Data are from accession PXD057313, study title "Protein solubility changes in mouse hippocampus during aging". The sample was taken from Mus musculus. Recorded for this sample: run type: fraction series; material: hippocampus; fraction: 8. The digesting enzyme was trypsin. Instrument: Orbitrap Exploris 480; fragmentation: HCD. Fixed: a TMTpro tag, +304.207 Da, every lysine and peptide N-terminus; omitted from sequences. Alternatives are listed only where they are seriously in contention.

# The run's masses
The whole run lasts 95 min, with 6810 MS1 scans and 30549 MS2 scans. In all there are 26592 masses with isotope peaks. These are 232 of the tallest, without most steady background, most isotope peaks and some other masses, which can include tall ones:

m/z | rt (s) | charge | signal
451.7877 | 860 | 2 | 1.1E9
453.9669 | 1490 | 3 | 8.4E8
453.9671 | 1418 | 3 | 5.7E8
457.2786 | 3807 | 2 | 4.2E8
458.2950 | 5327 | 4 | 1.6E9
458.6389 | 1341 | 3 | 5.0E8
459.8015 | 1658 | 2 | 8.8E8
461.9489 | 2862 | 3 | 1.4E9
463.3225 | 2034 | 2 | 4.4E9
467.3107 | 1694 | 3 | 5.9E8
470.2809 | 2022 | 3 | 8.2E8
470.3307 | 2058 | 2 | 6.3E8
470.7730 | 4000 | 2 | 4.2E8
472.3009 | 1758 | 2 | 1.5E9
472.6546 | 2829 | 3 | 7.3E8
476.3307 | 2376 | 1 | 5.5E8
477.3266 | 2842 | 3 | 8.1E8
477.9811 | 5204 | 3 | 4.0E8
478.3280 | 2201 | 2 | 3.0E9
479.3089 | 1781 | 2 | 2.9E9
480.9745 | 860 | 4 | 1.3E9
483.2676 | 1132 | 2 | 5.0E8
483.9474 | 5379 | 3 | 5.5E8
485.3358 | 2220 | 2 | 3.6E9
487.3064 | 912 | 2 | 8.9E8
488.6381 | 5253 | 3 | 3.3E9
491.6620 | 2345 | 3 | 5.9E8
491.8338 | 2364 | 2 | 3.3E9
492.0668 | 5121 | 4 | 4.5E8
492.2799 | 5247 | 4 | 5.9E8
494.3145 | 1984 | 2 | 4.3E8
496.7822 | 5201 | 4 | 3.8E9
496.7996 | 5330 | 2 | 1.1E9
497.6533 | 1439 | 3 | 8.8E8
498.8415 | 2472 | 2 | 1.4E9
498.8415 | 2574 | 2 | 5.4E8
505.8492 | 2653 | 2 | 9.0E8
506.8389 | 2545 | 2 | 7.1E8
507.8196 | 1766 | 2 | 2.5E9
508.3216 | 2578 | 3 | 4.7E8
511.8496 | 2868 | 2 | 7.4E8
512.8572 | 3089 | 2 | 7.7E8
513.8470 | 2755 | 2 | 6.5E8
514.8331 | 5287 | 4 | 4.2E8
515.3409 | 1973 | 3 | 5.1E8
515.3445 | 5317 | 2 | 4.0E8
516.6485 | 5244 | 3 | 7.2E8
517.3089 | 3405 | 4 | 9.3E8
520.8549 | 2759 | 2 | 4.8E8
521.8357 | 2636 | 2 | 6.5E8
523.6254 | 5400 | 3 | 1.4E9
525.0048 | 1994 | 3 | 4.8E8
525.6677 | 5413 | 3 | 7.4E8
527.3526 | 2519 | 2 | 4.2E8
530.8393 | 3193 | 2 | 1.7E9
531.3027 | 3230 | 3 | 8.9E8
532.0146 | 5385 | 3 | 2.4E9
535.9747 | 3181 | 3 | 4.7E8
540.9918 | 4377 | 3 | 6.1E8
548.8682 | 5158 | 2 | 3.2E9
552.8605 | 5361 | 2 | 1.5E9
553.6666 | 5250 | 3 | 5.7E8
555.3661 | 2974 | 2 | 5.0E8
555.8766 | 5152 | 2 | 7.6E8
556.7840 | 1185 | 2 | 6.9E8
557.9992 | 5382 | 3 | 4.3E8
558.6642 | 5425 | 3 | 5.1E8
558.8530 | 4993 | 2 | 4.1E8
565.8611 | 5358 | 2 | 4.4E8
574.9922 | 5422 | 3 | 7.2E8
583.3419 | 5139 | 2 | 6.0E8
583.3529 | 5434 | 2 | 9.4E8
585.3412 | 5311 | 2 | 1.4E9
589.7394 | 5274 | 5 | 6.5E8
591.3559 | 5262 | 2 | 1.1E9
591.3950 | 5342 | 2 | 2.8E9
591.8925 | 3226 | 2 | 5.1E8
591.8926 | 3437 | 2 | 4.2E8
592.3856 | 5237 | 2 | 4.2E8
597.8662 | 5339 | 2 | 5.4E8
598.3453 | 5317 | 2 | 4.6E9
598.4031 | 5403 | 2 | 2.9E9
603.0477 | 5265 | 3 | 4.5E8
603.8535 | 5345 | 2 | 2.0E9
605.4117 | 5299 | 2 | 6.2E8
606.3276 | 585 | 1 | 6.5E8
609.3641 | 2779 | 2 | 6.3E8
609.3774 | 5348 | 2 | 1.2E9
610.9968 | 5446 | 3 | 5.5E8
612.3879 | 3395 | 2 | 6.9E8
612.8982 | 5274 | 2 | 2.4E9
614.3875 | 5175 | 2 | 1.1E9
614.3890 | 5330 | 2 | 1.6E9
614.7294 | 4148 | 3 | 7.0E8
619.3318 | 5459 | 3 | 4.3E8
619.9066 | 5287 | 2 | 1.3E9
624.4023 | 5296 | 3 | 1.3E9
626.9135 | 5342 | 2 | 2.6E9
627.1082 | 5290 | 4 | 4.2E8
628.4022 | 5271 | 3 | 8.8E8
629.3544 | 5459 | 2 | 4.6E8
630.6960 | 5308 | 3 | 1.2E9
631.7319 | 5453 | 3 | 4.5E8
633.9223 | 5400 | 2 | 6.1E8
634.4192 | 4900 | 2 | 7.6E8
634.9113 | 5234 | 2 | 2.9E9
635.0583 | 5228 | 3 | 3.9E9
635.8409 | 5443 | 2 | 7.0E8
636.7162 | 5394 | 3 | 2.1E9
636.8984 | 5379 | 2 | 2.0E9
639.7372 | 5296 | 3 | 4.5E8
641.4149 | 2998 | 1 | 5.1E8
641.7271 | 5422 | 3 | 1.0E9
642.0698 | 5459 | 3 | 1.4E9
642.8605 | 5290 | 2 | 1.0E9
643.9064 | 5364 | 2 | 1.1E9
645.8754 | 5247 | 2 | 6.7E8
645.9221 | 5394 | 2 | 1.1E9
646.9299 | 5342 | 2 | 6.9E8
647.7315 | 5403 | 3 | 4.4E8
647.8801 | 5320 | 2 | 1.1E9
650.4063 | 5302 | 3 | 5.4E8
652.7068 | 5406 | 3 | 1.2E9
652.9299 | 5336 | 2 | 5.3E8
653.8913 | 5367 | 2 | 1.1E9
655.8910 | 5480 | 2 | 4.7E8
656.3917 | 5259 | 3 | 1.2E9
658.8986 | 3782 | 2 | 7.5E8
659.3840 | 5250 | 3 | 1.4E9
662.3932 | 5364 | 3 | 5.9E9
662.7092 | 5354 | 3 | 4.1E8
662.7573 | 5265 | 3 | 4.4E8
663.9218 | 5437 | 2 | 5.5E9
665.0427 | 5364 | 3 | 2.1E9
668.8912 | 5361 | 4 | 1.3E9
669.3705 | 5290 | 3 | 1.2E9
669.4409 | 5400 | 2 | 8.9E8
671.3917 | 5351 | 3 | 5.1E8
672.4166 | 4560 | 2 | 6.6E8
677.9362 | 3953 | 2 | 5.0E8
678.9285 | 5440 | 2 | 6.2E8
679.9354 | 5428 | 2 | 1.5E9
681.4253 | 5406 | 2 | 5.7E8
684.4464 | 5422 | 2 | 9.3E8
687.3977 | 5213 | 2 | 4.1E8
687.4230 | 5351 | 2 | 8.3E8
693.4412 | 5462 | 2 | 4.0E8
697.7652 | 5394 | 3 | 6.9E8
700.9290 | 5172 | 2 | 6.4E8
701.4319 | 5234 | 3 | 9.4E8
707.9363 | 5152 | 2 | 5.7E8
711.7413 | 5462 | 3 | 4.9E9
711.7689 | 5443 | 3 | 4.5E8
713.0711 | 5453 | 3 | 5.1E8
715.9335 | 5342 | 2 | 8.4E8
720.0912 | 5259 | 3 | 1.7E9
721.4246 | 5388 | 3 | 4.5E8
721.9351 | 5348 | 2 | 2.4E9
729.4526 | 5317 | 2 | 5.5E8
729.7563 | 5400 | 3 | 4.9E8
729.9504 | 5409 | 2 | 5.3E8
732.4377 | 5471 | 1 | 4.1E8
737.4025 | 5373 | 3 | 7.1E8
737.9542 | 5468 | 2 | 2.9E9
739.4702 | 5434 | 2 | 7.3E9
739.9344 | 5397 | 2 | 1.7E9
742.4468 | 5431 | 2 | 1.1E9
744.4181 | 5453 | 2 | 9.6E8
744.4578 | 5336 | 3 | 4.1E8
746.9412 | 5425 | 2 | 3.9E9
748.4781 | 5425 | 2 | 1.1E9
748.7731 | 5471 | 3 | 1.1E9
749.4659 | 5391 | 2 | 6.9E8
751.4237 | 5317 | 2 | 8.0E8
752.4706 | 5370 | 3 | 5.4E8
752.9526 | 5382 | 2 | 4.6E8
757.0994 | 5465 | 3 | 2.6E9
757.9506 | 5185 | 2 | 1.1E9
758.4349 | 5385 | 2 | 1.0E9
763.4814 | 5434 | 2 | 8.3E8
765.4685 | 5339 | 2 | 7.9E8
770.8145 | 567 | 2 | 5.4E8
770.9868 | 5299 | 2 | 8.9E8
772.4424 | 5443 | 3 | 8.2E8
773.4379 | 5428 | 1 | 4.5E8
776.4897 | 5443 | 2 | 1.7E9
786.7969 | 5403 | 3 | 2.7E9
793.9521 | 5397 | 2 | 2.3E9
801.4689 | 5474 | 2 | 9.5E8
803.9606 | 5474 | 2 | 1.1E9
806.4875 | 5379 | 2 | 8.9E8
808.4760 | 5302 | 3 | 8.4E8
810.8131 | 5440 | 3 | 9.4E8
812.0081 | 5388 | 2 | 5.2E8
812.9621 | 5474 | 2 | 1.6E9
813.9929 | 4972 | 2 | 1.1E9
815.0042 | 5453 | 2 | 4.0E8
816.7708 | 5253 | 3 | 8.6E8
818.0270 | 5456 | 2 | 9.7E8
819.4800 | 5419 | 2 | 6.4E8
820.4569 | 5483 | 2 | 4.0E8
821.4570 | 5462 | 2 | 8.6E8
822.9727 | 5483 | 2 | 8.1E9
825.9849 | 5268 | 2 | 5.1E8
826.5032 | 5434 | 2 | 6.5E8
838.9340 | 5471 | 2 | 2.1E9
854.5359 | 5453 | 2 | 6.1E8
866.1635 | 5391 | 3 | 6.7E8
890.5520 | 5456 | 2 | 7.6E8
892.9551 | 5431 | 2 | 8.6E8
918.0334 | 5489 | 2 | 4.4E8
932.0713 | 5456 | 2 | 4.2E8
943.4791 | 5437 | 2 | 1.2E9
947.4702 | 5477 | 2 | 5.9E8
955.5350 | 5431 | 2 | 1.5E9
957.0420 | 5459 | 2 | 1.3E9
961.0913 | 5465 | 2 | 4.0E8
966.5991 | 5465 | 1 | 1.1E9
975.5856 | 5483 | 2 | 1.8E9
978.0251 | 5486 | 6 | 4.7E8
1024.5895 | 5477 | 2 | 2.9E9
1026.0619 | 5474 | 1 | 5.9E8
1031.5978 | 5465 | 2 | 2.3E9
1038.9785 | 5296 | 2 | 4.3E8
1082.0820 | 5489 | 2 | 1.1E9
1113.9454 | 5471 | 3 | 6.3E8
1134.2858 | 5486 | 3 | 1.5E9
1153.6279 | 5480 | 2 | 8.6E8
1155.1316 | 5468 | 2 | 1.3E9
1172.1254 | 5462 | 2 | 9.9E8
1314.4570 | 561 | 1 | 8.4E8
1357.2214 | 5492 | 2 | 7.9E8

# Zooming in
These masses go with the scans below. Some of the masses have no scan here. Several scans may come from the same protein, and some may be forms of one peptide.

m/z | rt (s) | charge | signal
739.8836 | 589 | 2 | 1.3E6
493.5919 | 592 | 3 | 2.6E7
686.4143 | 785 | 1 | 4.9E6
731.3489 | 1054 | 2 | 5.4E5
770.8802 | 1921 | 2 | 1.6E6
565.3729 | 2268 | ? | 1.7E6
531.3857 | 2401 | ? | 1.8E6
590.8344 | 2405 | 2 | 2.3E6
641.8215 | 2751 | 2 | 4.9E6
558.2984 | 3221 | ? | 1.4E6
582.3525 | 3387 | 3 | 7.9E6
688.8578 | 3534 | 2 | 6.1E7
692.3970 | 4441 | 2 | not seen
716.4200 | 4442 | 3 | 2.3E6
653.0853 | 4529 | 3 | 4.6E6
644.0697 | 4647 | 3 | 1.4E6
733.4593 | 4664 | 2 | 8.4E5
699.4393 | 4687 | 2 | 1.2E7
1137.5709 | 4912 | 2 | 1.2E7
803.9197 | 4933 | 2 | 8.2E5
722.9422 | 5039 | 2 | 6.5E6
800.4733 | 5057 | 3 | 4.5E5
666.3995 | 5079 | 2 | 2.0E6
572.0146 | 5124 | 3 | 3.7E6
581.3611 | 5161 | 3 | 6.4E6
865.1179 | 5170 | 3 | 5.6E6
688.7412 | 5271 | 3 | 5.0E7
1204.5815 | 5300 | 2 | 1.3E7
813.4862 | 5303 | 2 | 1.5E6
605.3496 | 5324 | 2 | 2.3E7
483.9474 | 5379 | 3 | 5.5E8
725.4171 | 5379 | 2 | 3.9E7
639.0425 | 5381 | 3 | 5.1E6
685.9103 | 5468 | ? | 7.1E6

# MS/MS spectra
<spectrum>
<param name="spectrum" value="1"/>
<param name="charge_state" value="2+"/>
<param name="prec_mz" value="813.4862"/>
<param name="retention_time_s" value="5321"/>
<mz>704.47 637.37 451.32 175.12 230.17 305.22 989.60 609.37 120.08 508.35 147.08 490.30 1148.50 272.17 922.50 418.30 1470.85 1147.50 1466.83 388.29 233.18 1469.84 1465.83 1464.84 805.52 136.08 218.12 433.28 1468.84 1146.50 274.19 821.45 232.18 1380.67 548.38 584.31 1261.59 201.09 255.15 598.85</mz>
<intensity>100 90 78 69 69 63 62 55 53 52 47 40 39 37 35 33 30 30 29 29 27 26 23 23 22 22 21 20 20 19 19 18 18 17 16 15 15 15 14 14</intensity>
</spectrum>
What each peak is:
imm(F) 120.08
tag ion 305.22
b2 433.28
y1 451.32
b3 490.30
y2 508.35
a4 609.37
b4 637.37
y4 704.47
y5 805.52
b6 821.45
b7 922.50
y7 989.60
Hits:
- GAGFPSTPVGK 99%
Source protein: Protein LSM14 homolog B (Lsm14b, Q8CGC4)

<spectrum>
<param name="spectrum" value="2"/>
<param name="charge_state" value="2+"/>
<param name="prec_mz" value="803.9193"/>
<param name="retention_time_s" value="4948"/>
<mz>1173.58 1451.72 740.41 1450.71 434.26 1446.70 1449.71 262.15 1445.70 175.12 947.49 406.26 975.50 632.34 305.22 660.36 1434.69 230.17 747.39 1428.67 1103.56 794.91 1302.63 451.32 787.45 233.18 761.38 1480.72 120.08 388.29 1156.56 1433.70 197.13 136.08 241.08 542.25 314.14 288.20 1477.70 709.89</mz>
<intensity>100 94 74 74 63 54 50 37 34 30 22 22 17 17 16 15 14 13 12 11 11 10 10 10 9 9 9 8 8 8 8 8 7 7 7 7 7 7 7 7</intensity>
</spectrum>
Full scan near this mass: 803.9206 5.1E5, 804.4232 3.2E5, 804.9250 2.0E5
What each peak is:
y1 175.12
y2 262.15
tag ion 305.22
internal PES 314.14
a1 406.26
b1 434.26
internal PESVE 542.25
y5 632.34
b3 660.36
b4 747.39
y6 761.38
precursor-H2O^2 794.91
y8 947.49
b6 975.50
b7 1103.56
y10-NH3 1156.56
y10 1173.58
Hits:
- EPESVEQLESR 99%
Source protein: Sorting nexin-8 (Snx8, Q8CFD4)

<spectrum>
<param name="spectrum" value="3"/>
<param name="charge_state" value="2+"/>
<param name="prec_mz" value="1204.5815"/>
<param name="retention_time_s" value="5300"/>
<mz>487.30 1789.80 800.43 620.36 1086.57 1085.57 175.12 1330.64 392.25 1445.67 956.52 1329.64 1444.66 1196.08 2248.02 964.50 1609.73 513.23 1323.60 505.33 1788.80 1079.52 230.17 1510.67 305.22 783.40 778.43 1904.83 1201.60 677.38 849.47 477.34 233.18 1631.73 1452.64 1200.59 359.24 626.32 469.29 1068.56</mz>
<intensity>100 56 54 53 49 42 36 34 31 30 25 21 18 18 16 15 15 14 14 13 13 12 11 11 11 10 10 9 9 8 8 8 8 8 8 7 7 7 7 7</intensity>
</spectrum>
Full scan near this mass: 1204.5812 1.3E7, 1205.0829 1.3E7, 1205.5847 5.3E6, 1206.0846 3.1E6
What each peak is:
y1 175.12
tag ion 305.22
y3 359.24
b1 392.25
y4-H2O 469.29
a2 477.34
y4 487.30
b2 505.33
internal PTDQA 513.23
b3 620.36
internal PTDQAI 626.32
b4 677.38
b5 778.43
y7-NH3 783.40
y7 800.43
b6 849.47
y9 956.52
b7 964.50
b8 1079.52
y10 1085.57
y10+i 1086.57
precursor-NH3^2 1196.08
y11 1200.59
y11+i 1201.60
b10 1323.60
y12 1329.64
y12+i 1330.64
y13 1444.66
y13+i 1445.67
b11 1452.64
y17 1788.80
Hits:
- SIDGTADDEDEGVPTDQAIR 99%
Source protein: Sister chromatid cohesion protein PDS5 homolog B (Pds5b, Q4VA53)

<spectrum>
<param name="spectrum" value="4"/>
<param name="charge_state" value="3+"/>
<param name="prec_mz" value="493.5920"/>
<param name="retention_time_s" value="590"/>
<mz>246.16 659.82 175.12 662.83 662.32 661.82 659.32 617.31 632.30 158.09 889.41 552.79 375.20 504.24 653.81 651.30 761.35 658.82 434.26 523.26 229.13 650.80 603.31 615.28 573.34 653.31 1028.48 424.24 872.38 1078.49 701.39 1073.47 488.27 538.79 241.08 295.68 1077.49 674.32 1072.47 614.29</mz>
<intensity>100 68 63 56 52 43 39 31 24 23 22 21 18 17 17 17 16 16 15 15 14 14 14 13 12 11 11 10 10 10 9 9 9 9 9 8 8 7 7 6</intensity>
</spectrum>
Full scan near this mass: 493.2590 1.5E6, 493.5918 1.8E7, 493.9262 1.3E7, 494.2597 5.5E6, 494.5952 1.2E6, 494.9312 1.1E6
What each peak is:
y1-NH3 158.09
y1 175.12
y2-NH3 229.13
y2 246.16
b2^2 295.68
y3 375.20
b4^2 424.24
b1 434.26
b5^2 488.27
y4 504.24
y8^2 523.26
b6^2 552.79
b2-NH3 573.34
y5-H2O 614.29
y5-NH3 615.28
b7^2 617.31
y5 632.30
b3-NH3 701.39
y6 761.35
y7-NH3 872.38
y7 889.41
y8-NH3 1028.48
Hits:
- ERQEQEEAR 99%
Source protein: Src substrate cortactin (Cttn, Q60598)

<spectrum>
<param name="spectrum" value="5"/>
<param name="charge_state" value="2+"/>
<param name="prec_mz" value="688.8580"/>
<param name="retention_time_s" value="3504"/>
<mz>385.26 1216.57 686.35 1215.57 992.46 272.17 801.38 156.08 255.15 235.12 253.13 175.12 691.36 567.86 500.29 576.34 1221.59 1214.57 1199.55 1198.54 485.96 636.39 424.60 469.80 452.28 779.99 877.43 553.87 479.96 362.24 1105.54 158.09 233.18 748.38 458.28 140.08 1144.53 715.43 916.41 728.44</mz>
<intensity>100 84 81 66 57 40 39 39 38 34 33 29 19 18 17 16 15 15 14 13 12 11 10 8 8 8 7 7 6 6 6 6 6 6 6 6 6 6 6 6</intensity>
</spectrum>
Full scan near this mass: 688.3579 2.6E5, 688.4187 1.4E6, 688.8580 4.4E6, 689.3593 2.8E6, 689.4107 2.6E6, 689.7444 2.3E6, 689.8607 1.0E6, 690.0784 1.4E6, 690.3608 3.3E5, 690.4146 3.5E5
What each peak is:
y1-NH3 158.09
y1 175.12
y2-NH3 255.15
y2 272.17
b1 362.24
y3 385.26
y4 500.29
b3 576.34
y6 686.35
b4 691.36
b5 748.38
y7 801.38
b6 877.43
y8 916.41
b7 992.46
b8 1105.54
Hits:
- GVDDGEDIPR 99%
Source protein: IQ motif and SEC7 domain-containing protein 1 (Iqsec1, Q8R0S2)

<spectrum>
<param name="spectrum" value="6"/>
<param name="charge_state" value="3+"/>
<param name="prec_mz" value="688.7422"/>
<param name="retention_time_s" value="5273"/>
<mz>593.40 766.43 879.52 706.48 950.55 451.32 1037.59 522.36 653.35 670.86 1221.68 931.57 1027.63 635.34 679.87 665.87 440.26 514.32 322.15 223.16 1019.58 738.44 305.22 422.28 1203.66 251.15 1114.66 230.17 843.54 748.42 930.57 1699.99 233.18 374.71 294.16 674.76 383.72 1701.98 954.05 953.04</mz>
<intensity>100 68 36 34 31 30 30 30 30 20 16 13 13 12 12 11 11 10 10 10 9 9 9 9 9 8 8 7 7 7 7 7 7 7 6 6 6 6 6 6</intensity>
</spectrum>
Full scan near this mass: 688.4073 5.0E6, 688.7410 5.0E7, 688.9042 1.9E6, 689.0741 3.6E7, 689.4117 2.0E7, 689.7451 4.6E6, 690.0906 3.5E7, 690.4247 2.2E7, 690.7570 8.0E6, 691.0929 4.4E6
What each peak is:
internal HI-CO 223.16
internal HI 251.15
tag ion 305.22
internal PSH 322.15
y5^2 422.28
y1 451.32
y7^2 514.32
y2 522.36
y3 593.40
b4-H2O 635.34
b4 653.35
b11-H2O^2 670.86
b11^2 679.87
y4 706.48
a5 738.44
b5-H2O 748.42
b5 766.43
y5 843.54
b6 879.52
y6 930.57
b7 950.55
b8-H2O 1019.58
y7 1027.63
b8 1037.59
y8 1114.66
b10-H2O 1203.66
b10 1221.68
Hits:
- SSSSLLASPSHIAAK 99%
Source protein: Extended synaptotagmin-2 (Esyt2, Q3TZZ7)

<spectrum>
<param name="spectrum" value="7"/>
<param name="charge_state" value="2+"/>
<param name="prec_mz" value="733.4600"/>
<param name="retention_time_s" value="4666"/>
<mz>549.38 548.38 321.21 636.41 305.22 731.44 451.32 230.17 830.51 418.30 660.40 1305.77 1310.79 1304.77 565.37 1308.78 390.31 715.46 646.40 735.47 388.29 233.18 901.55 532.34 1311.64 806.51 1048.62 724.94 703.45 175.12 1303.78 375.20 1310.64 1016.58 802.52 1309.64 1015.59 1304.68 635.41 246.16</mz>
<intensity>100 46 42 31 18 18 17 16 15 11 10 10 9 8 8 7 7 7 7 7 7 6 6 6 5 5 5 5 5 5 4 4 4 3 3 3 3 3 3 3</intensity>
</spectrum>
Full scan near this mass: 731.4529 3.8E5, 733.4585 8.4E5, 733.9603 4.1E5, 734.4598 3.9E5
What each peak is:
tag ion 305.22
a1 390.31
b1 418.30
y1 451.32
b2 532.34
y2 565.37
y3 636.41
b3 660.40
a4 703.45
precursor-NH3^2 724.94
b4 731.44
y4 735.47
a5 802.52
y5 806.51
b5 830.51
b6 901.55
b7 1015.59
y7 1048.62
Hits:
- LNQAVANK 99%
Source protein: Dual serine/threonine and tyrosine protein kinase (Dstyk, Q6XUX1)

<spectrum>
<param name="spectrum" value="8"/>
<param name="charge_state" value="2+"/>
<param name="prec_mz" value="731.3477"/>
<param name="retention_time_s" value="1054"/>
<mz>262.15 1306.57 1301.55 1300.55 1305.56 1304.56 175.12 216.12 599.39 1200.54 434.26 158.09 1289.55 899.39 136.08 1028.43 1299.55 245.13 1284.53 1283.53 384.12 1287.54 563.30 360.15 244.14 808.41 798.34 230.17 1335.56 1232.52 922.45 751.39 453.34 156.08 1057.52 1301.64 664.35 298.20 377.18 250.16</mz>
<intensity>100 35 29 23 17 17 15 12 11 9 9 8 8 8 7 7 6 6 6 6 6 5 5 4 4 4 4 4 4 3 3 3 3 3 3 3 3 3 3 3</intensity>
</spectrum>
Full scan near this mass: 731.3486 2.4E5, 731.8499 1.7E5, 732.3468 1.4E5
What each peak is:
imm(Y) 136.08
y1-NH3 158.09
y1 175.12
y2-H2O 244.14
y2-NH3 245.13
y2 262.15
y3-NH3 360.15
y3 377.18
b1 434.26
b2 563.30
b3 664.35
b4 751.39
y7 798.34
b5 808.41
y8 899.39
b6 922.45
y9 1028.43
b8 1200.54
Hits:
- EETSGNYDSR 99%
Source protein: Protein diaphanous homolog 1 (Diaph1, O08808)

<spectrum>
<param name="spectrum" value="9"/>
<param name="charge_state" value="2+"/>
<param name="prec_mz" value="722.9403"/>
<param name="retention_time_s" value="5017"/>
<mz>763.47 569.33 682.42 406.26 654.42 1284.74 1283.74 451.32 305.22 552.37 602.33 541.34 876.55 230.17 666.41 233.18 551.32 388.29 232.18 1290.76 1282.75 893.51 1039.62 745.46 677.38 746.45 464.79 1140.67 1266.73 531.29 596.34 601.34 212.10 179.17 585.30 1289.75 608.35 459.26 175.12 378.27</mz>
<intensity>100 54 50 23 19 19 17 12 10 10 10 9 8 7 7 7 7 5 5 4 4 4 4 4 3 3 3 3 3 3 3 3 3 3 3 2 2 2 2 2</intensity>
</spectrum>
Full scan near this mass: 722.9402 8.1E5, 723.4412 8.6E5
What each peak is:
internal PN 212.10
tag ion 305.22
a1 378.27
b1 406.26
y1 451.32
a2 541.34
b2-H2O 551.32
y2 552.37
b2 569.33
a3 654.42
y3 666.41
b3 682.42
y4-H2O 745.46
y4-NH3 746.45
y4 763.47
y5 876.55
b5 893.51
y6 1039.62
Hits:
- TYIPNTK 99%
Source protein: Calcium-binding and coiled-coil domain-containing protein 1 (Calcoco1, Q8CGU1)

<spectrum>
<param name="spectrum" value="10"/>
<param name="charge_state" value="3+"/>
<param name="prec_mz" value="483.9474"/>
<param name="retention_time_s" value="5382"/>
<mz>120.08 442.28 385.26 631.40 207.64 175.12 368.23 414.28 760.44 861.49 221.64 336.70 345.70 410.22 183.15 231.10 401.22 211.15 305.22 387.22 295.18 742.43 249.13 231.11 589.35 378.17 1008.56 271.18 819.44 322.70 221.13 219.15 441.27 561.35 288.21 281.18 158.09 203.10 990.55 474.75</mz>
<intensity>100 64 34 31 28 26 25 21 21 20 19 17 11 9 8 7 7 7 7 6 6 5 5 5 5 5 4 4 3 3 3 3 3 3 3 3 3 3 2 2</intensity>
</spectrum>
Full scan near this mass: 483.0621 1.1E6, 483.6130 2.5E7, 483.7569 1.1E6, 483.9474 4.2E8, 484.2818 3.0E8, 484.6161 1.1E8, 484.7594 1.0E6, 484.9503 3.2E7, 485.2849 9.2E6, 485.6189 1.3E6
What each peak is:
imm(F) 120.08
y1-NH3 158.09
y1 175.12
internal PL-CO 183.15
internal TE-CO 203.10
internal PL 211.15
internal FT-CO 221.13
b1^2 221.64
internal TE 231.10
internal FT-H2O 231.11
internal FT 249.13
y2-NH3 271.18
y2 288.21
b2^2 295.18
tag ion 305.22
b3-H2O^2 336.70
b3^2 345.70
y3-NH3 368.23
internal FTE 378.17
y3 385.26
b4-H2O^2 401.22
b4^2 410.22
a1 414.28
b1 442.28
b5-H2O^2 474.75
a2 561.35
b2 589.35
y5 631.40
y6-H2O 742.43
y6 760.44
b4 819.44
y7 861.49
y8-H2O 990.55
y8 1008.56
Hits:
- HFTEFVPLR 99%
Source protein: V-type proton ATPase catalytic subunit A (Atp6v1a, P50516)

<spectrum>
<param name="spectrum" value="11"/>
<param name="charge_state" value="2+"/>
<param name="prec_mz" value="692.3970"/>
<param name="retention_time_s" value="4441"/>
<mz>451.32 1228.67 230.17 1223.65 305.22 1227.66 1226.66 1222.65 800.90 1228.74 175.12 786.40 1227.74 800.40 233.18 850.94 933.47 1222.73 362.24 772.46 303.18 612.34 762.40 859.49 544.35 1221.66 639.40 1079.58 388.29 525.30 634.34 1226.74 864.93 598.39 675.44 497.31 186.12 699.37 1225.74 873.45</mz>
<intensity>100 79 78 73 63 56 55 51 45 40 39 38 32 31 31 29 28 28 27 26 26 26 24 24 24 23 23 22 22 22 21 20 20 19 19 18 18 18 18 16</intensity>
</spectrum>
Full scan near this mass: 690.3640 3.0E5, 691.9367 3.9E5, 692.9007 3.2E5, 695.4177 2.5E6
What each peak is:
tag ion 305.22
b1 362.24
y1 451.32
a2 497.31
b2 525.30
y2 598.39
b3 612.34
b4 699.37
y4 772.46
b5 786.40
y5 859.49
b6 933.47
Hits:
- GYSSSFK 99%
Source protein: Ankyrin repeat domain-containing protein SOWAHC (Sowahc, Q8C0J6)

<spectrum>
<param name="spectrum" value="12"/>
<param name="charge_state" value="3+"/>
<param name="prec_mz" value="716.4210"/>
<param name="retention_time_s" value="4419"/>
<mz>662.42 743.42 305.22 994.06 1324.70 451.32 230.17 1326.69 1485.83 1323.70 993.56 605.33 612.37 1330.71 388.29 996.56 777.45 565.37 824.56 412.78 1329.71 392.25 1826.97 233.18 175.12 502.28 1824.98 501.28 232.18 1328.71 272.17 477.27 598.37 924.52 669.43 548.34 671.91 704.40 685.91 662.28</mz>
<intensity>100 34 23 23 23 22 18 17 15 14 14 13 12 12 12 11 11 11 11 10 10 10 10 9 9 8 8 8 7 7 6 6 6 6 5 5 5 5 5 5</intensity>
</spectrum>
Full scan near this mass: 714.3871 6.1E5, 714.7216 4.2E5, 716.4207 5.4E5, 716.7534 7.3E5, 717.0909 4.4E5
What each peak is:
tag ion 305.22
b1 392.25
b2^2 412.78
y1 451.32
b5^2 548.34
y2 565.37
b6^2 612.37
internal PSSQFD 662.28
y3 662.42
b7^2 685.91
b8^2 743.42
y4 777.45
b2 824.56
y5 924.52
y9 1323.70
y9+i 1324.70
b8 1485.83
Hits:
- SKPSSQFDPNK 99%
Source protein: Exosome complex component 10 (Exosc10, P56960)

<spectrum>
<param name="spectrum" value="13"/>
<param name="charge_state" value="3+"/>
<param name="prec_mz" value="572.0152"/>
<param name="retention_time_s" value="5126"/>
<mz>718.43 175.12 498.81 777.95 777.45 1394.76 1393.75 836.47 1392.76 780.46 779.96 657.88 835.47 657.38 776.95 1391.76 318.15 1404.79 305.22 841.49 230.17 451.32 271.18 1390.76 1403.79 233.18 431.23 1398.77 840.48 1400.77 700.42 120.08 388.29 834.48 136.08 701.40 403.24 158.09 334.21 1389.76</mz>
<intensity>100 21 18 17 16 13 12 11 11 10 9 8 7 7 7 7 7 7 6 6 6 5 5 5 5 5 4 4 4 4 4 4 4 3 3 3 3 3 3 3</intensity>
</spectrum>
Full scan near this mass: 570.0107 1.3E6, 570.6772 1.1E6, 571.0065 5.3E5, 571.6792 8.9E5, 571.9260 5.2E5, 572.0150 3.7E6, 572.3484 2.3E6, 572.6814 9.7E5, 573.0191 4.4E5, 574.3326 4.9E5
What each peak is:
imm(Y) 136.08
y1-NH3 158.09
y1 175.12
y2-NH3 271.18
tag ion 305.22
internal PYG 318.15
internal PYGI 431.23
b4^2 498.81
b7^2 657.38
b7^2+i 657.88
y6-NH3 701.40
y6 718.43
Hits:
- GKSDPYGIIR 90%
Source protein: Extended synaptotagmin-2 (Esyt2, Q3TZZ7)

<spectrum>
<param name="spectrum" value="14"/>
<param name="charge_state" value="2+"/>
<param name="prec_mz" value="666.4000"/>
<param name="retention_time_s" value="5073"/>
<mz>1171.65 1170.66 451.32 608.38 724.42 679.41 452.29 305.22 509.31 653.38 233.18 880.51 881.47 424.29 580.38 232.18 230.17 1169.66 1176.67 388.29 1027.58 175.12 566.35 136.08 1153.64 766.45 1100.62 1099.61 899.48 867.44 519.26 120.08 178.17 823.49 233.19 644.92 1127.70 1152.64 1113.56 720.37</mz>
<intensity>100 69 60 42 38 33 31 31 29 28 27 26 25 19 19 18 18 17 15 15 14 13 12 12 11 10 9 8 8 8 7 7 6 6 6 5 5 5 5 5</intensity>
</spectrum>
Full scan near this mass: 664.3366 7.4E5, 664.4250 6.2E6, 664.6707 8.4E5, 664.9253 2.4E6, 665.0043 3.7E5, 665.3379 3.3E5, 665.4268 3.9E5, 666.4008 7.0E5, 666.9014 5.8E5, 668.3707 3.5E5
What each peak is:
imm(F) 120.08
tag ion 305.22
a1 424.29
y1 451.32
b1 452.29
b2 509.31
y2 566.35
a3 580.38
b3 608.38
y3 653.38
b4 679.41
y4 724.42
b5 766.45
y5 823.49
y6 880.51
b6 881.47
Hits:
- FGVASDK 99%
Source protein: Pericentriolar material 1 protein (Pcm1, Q9R0L6)

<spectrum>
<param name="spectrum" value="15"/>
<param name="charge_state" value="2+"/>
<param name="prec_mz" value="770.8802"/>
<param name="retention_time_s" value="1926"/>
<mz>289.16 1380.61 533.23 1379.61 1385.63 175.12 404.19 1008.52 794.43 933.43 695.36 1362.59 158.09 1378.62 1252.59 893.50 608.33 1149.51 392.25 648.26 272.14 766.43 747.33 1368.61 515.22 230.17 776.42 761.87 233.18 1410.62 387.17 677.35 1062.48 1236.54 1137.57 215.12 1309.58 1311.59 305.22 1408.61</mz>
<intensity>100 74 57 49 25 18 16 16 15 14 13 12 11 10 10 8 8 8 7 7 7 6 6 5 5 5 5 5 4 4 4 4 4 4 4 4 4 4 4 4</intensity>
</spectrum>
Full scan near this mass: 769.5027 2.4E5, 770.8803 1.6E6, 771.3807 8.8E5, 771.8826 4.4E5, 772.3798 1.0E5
What each peak is:
y1-NH3 158.09
y1 175.12
y2-NH3 215.12
y3-NH3 272.14
y3 289.16
tag ion 305.22
y4-NH3 387.17
b1 392.25
y4 404.19
y5-H2O 515.22
y5 533.23
b3 608.33
y6 648.26
b4-H2O 677.35
b4 695.36
y7 747.33
precursor-H2O^2 761.87
a5 766.43
b5-H2O 776.42
b5 794.43
b6 893.50
y9 933.43
b7 1008.52
y10 1062.48
b8 1137.57
y11 1149.51
b9 1252.59
Hits:
- SSESVVDEDGGR 99%
Source protein: Microtubule-associated serine/threonine-protein kinase 3 (Mast3, Q3U214)

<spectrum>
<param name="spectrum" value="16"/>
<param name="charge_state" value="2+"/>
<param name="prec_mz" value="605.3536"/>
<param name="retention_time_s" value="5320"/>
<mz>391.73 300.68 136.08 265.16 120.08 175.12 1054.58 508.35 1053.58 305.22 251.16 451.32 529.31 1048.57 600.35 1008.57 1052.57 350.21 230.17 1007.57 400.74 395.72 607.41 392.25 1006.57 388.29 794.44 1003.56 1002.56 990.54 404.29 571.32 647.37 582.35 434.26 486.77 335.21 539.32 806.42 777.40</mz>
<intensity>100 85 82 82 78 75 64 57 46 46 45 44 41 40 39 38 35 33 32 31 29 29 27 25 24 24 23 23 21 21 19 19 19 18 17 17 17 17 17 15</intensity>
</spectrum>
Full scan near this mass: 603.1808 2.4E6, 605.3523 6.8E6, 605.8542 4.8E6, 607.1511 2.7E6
What each peak is:
imm(F) 120.08
y1 175.12
tag ion 305.22
b1 404.29
b3 647.37
b4 794.44
y6 806.42
Hits:
- VQDFLQR 95%
Source protein: Ferrochelatase, mitochondrial (Fech, P22315) (or a close relative)

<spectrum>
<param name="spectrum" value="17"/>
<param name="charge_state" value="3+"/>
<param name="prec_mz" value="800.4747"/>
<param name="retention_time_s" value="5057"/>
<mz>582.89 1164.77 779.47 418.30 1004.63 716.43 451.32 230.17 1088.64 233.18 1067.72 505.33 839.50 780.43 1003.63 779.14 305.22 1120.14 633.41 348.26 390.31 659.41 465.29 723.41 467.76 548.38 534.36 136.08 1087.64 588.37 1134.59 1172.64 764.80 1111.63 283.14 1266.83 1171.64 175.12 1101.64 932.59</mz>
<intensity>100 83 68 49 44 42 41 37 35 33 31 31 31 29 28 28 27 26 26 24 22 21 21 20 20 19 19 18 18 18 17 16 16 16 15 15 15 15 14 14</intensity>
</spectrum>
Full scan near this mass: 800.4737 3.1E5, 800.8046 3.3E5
What each peak is:
internal AGPG 283.14
tag ion 305.22
a1 390.31
b1 418.30
y1 451.32
b2 505.33
y4^2 534.36
y5^2 582.89
b3-CH4SO 588.37
y6^2 633.41
b4-CH4SO 659.41
b5-CH4SO 716.43
b4 723.41
precursor-CH4SO^3 779.14
precursor-CH4SO^3+i 779.47
b5 780.43
y4 1067.72
b9 1134.59
y5 1164.77
b10-CH4SO 1171.64
b10-CH4SO+i 1172.64
Hits:
- LSM(+15.99)AGPGAETPPSKK 90%
Source protein: Neuronal tyrosine-phosphorylated phosphoinositide-3-kinase adapter 1 (Nyap1, Q6PFX7)

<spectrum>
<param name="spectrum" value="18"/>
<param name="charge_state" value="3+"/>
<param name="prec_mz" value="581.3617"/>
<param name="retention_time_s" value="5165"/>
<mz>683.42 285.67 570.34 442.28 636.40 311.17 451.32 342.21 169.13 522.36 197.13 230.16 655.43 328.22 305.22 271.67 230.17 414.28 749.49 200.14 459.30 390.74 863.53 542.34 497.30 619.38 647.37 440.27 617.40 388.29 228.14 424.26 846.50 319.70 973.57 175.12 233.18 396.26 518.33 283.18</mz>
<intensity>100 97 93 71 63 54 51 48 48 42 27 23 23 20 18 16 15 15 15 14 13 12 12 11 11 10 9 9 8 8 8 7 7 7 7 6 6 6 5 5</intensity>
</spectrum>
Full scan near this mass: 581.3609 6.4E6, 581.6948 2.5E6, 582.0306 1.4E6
What each peak is:
internal PV-CO 169.13
internal PV 197.13
internal NI-CO 200.14
internal NI 228.14
b2^2 285.67
tag ion 305.22
internal PVN 311.17
b3^2 342.21
b4^2 390.74
a1 414.28
internal LPVN 424.26
b5^2 440.27
b1 442.28
y1 451.32
b6^2 497.30
y2 522.36
a2 542.34
b2 570.34
y3-NH3 619.38
y3 636.40
a3 655.43
b3 683.42
y4 749.49
y5-NH3 846.50
y5 863.53
Hits:
- HQLPVNINAK 99%
Source protein: Ankyrin repeat domain-containing protein SOWAHC (Sowahc, Q8C0J6)

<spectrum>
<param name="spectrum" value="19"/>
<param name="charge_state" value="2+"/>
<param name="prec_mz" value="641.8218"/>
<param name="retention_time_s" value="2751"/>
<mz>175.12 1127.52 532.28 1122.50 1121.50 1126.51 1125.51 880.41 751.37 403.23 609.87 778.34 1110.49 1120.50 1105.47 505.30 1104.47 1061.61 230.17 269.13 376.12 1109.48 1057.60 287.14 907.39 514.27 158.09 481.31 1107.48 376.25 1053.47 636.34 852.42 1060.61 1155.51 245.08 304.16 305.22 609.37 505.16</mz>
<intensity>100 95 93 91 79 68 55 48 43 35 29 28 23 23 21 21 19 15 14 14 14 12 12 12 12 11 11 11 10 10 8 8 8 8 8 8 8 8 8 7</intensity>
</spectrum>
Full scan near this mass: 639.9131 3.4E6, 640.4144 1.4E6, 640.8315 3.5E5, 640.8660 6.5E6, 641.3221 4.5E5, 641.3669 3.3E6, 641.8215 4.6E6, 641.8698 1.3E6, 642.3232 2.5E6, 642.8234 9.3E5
What each peak is:
y1-NH3 158.09
y1 175.12
y2-NH3 287.14
y2 304.16
tag ion 305.22
internal EMD 376.12
b1 376.25
y3 403.23
internal EMDE 505.16
b2 505.30
y4-H2O 514.27
y4 532.28
b3 636.34
b4 751.37
y6 778.34
a5 852.42
b5 880.41
y7 907.39
Hits:
- AEMDEVER 99%
Source protein: Protein diaphanous homolog 1 (Diaph1, O08808)

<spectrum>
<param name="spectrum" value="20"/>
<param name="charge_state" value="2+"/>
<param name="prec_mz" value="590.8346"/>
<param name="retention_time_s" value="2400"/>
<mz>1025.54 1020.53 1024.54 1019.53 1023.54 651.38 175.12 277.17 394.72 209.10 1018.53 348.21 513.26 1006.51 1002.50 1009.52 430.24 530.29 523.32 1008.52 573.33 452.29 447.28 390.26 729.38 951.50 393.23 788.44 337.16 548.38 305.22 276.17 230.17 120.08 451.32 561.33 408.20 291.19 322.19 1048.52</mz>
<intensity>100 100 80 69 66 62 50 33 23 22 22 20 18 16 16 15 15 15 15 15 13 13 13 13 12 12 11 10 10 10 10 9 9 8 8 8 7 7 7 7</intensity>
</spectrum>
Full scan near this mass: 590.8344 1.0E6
What each peak is:
imm(F) 120.08
y1 175.12
tag ion 305.22
y2 322.19
internal AQH 337.16
y3 393.23
b4^2 394.72
internal AQHA 408.20
b5^2 430.24
b1 452.29
y4-NH3 513.26
b2 523.32
y4 530.29
b3 651.38
y6 729.38
b4 788.44
Hits:
- FAQHAFR 99%
Source protein: Hippocalcin-like protein 4 (Hpcal4, Q8BGZ1) (or a close relative)

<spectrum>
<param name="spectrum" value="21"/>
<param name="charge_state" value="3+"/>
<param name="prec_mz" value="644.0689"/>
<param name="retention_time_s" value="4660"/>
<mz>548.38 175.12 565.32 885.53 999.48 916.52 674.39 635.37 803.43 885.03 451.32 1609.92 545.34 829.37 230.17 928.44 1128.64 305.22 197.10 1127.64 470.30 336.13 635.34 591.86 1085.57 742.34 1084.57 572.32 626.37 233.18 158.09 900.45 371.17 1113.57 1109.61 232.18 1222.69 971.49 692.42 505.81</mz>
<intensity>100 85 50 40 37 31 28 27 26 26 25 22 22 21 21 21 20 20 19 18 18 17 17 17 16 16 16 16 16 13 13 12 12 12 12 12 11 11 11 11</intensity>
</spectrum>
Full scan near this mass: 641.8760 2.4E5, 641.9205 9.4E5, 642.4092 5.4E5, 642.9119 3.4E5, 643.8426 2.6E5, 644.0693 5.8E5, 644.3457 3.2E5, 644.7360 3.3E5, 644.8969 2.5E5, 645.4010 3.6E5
What each peak is:
tag ion 305.22
y1 451.32
b3^2 470.30
b4^2 505.81
y2 548.38
b6^2 591.86
b7-H2O^2 626.37
b7^2 635.37
Hits:
- SKDATASLPK 99%
Source protein: Pericentriolar material 1 protein (Pcm1, Q9R0L6)

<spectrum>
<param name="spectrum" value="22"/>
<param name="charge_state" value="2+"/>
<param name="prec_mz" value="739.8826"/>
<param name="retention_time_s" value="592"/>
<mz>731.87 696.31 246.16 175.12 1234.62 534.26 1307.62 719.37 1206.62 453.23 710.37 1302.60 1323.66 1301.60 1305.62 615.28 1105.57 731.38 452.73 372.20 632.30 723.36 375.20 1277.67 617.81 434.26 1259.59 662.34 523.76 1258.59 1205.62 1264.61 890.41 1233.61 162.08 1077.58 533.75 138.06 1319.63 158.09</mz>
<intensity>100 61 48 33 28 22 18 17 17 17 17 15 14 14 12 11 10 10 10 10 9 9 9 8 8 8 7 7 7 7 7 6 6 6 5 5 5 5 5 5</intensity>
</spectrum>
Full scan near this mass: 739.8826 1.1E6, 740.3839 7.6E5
Same neutral mass as scan 4, in a different charge state and at about the same time. The peaks in common include that scan's b1, y1, y2, y3 and y5.
What each peak is:
y1-NH3 158.09
y1 175.12
y2 246.16
y3 375.20
b1 434.26
y5-NH3 615.28
y5 632.30
a7 1205.62
b7 1233.61
Hits:
- ERQEQEEAR 99%
Source protein: Src substrate cortactin (Cttn, Q60598)

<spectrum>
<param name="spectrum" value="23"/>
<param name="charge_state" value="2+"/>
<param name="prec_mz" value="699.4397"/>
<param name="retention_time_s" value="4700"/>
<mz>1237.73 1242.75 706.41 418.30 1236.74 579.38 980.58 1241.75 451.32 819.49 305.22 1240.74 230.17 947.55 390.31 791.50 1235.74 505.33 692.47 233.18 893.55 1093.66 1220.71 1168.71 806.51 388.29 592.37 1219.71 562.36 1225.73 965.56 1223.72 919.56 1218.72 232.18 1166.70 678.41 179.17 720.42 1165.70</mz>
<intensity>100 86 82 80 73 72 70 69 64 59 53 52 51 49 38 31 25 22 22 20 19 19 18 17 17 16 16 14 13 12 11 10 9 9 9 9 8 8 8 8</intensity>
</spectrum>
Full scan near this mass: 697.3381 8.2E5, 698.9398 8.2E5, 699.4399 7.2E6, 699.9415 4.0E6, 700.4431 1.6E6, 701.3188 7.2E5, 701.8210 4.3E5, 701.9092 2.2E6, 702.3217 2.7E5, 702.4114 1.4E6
What each peak is:
tag ion 305.22
a1 390.31
b1 418.30
y1 451.32
b2 505.33
y2-NH3 562.36
y2 579.38
b3 592.37
a4 678.41
y3 692.47
b4 706.41
a5 791.50
y4 806.51
b5 819.49
y5 893.55
a6 919.56
b6 947.55
y6 980.58
Hits:
- ISSNIQK 99%
Source protein: Protein NPAT (Npat, Q8BMA5) (or a close relative)

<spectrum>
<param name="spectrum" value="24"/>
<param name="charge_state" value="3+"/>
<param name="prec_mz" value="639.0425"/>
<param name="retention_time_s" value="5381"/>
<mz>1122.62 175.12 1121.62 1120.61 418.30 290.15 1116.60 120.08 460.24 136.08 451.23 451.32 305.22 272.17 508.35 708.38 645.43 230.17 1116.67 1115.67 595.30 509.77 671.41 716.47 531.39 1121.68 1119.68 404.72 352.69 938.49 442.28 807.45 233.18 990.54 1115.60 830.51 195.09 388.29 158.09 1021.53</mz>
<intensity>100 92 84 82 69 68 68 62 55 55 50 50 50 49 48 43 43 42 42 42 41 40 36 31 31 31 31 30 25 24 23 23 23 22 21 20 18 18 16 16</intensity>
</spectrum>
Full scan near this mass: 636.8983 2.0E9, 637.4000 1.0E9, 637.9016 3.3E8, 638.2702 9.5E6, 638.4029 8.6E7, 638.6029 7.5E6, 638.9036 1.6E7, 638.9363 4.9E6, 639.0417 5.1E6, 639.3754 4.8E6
What each peak is:
imm(F) 120.08
imm(Y) 136.08
tag ion 305.22
b3^2 352.69
b1 442.28
b5-H2O^2 451.23
y1 451.32
b5^2 460.24
y2 508.35
b6^2 509.77
y3 671.41
Hits:
- HFDSQVIIYGK 99%
Source protein: Phosphatidylinositol-3-phosphatase SAC1 (Sacm1l, Q9EP69)

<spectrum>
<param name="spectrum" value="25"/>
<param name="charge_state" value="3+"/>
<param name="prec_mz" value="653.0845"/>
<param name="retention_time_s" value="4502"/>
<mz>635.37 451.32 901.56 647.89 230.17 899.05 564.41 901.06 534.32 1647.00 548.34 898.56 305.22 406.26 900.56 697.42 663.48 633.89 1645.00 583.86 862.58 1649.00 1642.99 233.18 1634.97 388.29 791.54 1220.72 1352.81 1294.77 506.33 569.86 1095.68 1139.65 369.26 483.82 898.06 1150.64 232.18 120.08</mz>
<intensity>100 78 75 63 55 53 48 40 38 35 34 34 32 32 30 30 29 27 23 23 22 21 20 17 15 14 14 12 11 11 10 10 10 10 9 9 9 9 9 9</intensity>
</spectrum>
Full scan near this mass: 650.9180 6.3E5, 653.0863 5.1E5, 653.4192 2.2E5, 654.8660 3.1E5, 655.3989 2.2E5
What each peak is:
tag ion 305.22
b1^2 369.26
y1 451.32
b3^2 483.82
b4^2 548.34
y2 564.41
b5^2 583.86
b6^2 647.89
y3 663.48
b7^2 697.42
y4 791.54
y5 862.58
b4 1095.68
y8 1220.72
b6 1294.77
Hits:
- KTQEAQVLK 99%
Source protein: Stathmin-3 (Stmn3, O70166)

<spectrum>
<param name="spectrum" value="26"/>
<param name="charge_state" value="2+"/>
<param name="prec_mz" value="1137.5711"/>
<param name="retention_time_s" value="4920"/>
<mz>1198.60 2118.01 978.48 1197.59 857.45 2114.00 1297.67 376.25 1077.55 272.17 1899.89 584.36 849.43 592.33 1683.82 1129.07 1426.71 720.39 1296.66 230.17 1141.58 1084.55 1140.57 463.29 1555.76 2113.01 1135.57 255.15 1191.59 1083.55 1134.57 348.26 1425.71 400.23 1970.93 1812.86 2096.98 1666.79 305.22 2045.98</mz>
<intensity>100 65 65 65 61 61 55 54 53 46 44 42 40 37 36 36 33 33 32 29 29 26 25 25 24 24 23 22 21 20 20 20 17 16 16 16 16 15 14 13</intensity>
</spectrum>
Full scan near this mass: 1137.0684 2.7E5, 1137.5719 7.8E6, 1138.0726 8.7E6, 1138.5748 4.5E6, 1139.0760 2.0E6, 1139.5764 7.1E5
What each peak is:
y2-NH3 255.15
y2 272.17
tag ion 305.22
a1 348.26
b1 376.25
y3 400.23
b2 463.29
y5 584.36
b3 592.33
b4 720.39
b5 849.43
y8 857.45
b6 978.48
b7 1077.55
y10 1083.55
y10+i 1084.55
precursor-NH3^2 1129.07
b8 1134.57
b8+i 1135.57
y11 1140.57
y11+i 1141.58
b9 1191.59
y12 1197.59
y13 1296.66
y14 1425.71
Hits:
- ASEQEEVGGPEGSEALQPR 99%
Source protein: Nucleolar protein 3 (Nol3, Q9D1X0)

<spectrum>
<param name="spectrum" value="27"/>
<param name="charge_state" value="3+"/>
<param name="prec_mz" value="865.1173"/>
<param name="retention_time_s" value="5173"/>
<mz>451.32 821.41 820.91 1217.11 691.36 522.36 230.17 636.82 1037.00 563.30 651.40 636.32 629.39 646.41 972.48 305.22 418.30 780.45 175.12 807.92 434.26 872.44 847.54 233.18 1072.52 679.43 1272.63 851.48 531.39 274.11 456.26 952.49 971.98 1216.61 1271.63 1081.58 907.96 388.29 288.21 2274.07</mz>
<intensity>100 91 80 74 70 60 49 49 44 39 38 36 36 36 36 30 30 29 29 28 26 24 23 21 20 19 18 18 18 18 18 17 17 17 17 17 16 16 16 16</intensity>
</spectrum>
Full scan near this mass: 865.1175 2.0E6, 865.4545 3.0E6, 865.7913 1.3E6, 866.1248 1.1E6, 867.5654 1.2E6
What each peak is:
tag ion 305.22
b1 434.26
y1 451.32
y2 522.36
b2 563.30
b8^2 636.32
b8^2+i 636.82
y3 651.40
b3 691.36
y4 780.45
b12^2 821.41
y5 851.48
b15^2 971.98
b15^2+i 972.48
y7 1081.58
b8 1271.63
b8+i 1272.63
Hits:
- EEQPPRDDAAVETAEEAK 99%
Source protein: Biogenesis of lysosome-related organelles complex 1 subunit 2 (Bloc1s2, Q9CWG9)

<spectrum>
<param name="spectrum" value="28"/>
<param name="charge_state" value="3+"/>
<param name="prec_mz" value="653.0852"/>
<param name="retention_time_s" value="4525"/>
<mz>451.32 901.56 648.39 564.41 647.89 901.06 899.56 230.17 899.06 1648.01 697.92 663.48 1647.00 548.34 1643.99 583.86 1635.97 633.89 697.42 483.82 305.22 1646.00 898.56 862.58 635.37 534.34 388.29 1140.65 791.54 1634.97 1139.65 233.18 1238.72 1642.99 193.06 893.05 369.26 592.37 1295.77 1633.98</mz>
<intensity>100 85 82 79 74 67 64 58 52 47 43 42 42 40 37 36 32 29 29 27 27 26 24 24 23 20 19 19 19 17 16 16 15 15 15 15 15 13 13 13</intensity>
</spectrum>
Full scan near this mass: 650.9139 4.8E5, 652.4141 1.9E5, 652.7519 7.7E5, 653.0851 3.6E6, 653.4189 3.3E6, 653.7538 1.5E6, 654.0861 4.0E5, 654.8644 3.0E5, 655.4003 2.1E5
Same precursor as scan 25 and at about the same time. Recurring here: scan 25's b5^2, b6^2, b7^2, y1, y2, y3, y4 and y5.
What each peak is:
tag ion 305.22
b1^2 369.26
y1 451.32
b3^2 483.82
b4^2 548.34
y2 564.41
b5^2 583.86
b6^2 647.89
b6^2+i 648.39
y3 663.48
b7^2 697.42
b7^2+i 697.92
y4 791.54
y5 862.58
Hits:
- KTQEAQVLK 99%
Source protein: Stathmin-3 (Stmn3, O70166)

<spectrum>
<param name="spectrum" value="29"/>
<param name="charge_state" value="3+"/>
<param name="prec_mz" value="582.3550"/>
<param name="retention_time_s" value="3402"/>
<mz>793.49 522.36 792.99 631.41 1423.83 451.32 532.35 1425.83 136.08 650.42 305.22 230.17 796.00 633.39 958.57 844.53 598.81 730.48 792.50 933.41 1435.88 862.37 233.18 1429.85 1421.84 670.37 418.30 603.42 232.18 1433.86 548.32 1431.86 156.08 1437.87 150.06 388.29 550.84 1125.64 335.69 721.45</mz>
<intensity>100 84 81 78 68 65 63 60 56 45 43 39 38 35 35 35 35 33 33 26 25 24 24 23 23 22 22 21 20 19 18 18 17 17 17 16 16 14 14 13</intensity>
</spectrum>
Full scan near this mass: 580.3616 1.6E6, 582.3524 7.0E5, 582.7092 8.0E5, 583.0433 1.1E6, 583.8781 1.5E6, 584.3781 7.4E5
What each peak is:
tag ion 305.22
b1 418.30
y1 451.32
y2 522.36
b2 532.35
b7^2 548.32
a3 603.42
b3 631.41
y3-NH3 633.39
y3 650.42
b4 730.48
b5 844.53
b6 958.57
Hits:
- INVVNNHQAK 99%
Source protein: Polymerase delta-interacting protein 3 (Poldip3, Q8BG81)

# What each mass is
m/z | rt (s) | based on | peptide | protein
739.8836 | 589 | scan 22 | ERQEQEEAR | Cttn
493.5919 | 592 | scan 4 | ERQEQEEAR | Cttn
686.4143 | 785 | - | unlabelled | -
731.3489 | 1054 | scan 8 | EETSGNYDSR | Diaph1
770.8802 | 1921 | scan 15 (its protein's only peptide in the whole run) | SSESVVDEDGGR | Mast3 (rests on one peptide)
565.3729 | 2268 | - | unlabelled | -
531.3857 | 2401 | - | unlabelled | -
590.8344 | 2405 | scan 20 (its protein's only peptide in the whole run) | FAQHAFR | Hpcal4 (or a close relative) (rests on one peptide)
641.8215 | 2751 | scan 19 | AEMDEVER | Diaph1
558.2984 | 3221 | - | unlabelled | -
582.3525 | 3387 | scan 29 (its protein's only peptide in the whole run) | INVVNNHQAK | Poldip3 (rests on one peptide)
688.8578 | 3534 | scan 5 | GVDDGEDIPR | Iqsec1
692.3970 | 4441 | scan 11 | GYSSSFK | Sowahc
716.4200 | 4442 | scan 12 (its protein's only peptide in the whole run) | SKPSSQFDPNK | Exosc10 (rests on one peptide)
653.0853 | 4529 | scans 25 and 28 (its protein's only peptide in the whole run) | KTQEAQVLK | Stmn3 (rests on one peptide)
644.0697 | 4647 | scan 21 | SKDATASLPK | Pcm1
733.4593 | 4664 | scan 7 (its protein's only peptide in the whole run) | LNQAVANK | Dstyk (rests on one peptide)
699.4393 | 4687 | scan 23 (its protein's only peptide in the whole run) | ISSNIQK | Npat (or a close relative) (rests on one peptide)
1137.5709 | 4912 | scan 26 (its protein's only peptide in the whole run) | ASEQEEVGGPEGSEALQPR | Nol3 (rests on one peptide)
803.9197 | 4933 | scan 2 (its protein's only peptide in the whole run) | EPESVEQLESR | Snx8 (rests on one peptide)
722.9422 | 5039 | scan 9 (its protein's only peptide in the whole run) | TYIPNTK | Calcoco1 (rests on one peptide)
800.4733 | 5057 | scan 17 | LSM(+15.99)AGPGAETPPSKK | Nyap1
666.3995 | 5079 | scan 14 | FGVASDK | Pcm1
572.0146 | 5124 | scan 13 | GKSDPYGIIR | Esyt2
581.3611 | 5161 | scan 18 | HQLPVNINAK | Sowahc
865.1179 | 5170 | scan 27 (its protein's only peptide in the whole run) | EEQPPRDDAAVETAEEAK | Bloc1s2 (rests on one peptide)
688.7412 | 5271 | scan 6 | SSSSLLASPSHIAAK | Esyt2
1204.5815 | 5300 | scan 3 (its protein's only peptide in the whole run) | SIDGTADDEDEGVPTDQAIR | Pds5b (rests on one peptide)
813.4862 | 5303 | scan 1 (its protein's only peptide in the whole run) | GAGFPSTPVGK | Lsm14b (rests on one peptide)
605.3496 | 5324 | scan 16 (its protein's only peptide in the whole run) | VQDFLQR | Fech (or a close relative) (rests on one peptide)
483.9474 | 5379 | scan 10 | HFTEFVPLR | Atp6v1a
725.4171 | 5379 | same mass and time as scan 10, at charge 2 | HFTEFVPLR | Atp6v1a
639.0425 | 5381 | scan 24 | HFDSQVIIYGK | Sacm1l
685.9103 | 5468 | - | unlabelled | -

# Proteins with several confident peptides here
- Scans 6 and 13: 2 peptides of Extended synaptotagmin-2 (Esyt2, Q3TZZ7). These scans cover residues 334-343 and 660-674 of its 845 residues.
- Scans 8 and 19: 2 peptides of Protein diaphanous homolog 1 (Diaph1, O08808). These scans cover residues 194-203 and 278-285 of its 1255 residues.
- Scans 11 and 18: 2 peptides of Ankyrin repeat domain-containing protein SOWAHC (Sowahc, Q8C0J6). These scans cover residues 315-324 and 497-503 of its 512 residues.
- Scans 14 and 21: 2 peptides of Pericentriolar material 1 protein (Pcm1, Q9R0L6). These scans cover residues 52-58 and 153-162 of its 2025 residues.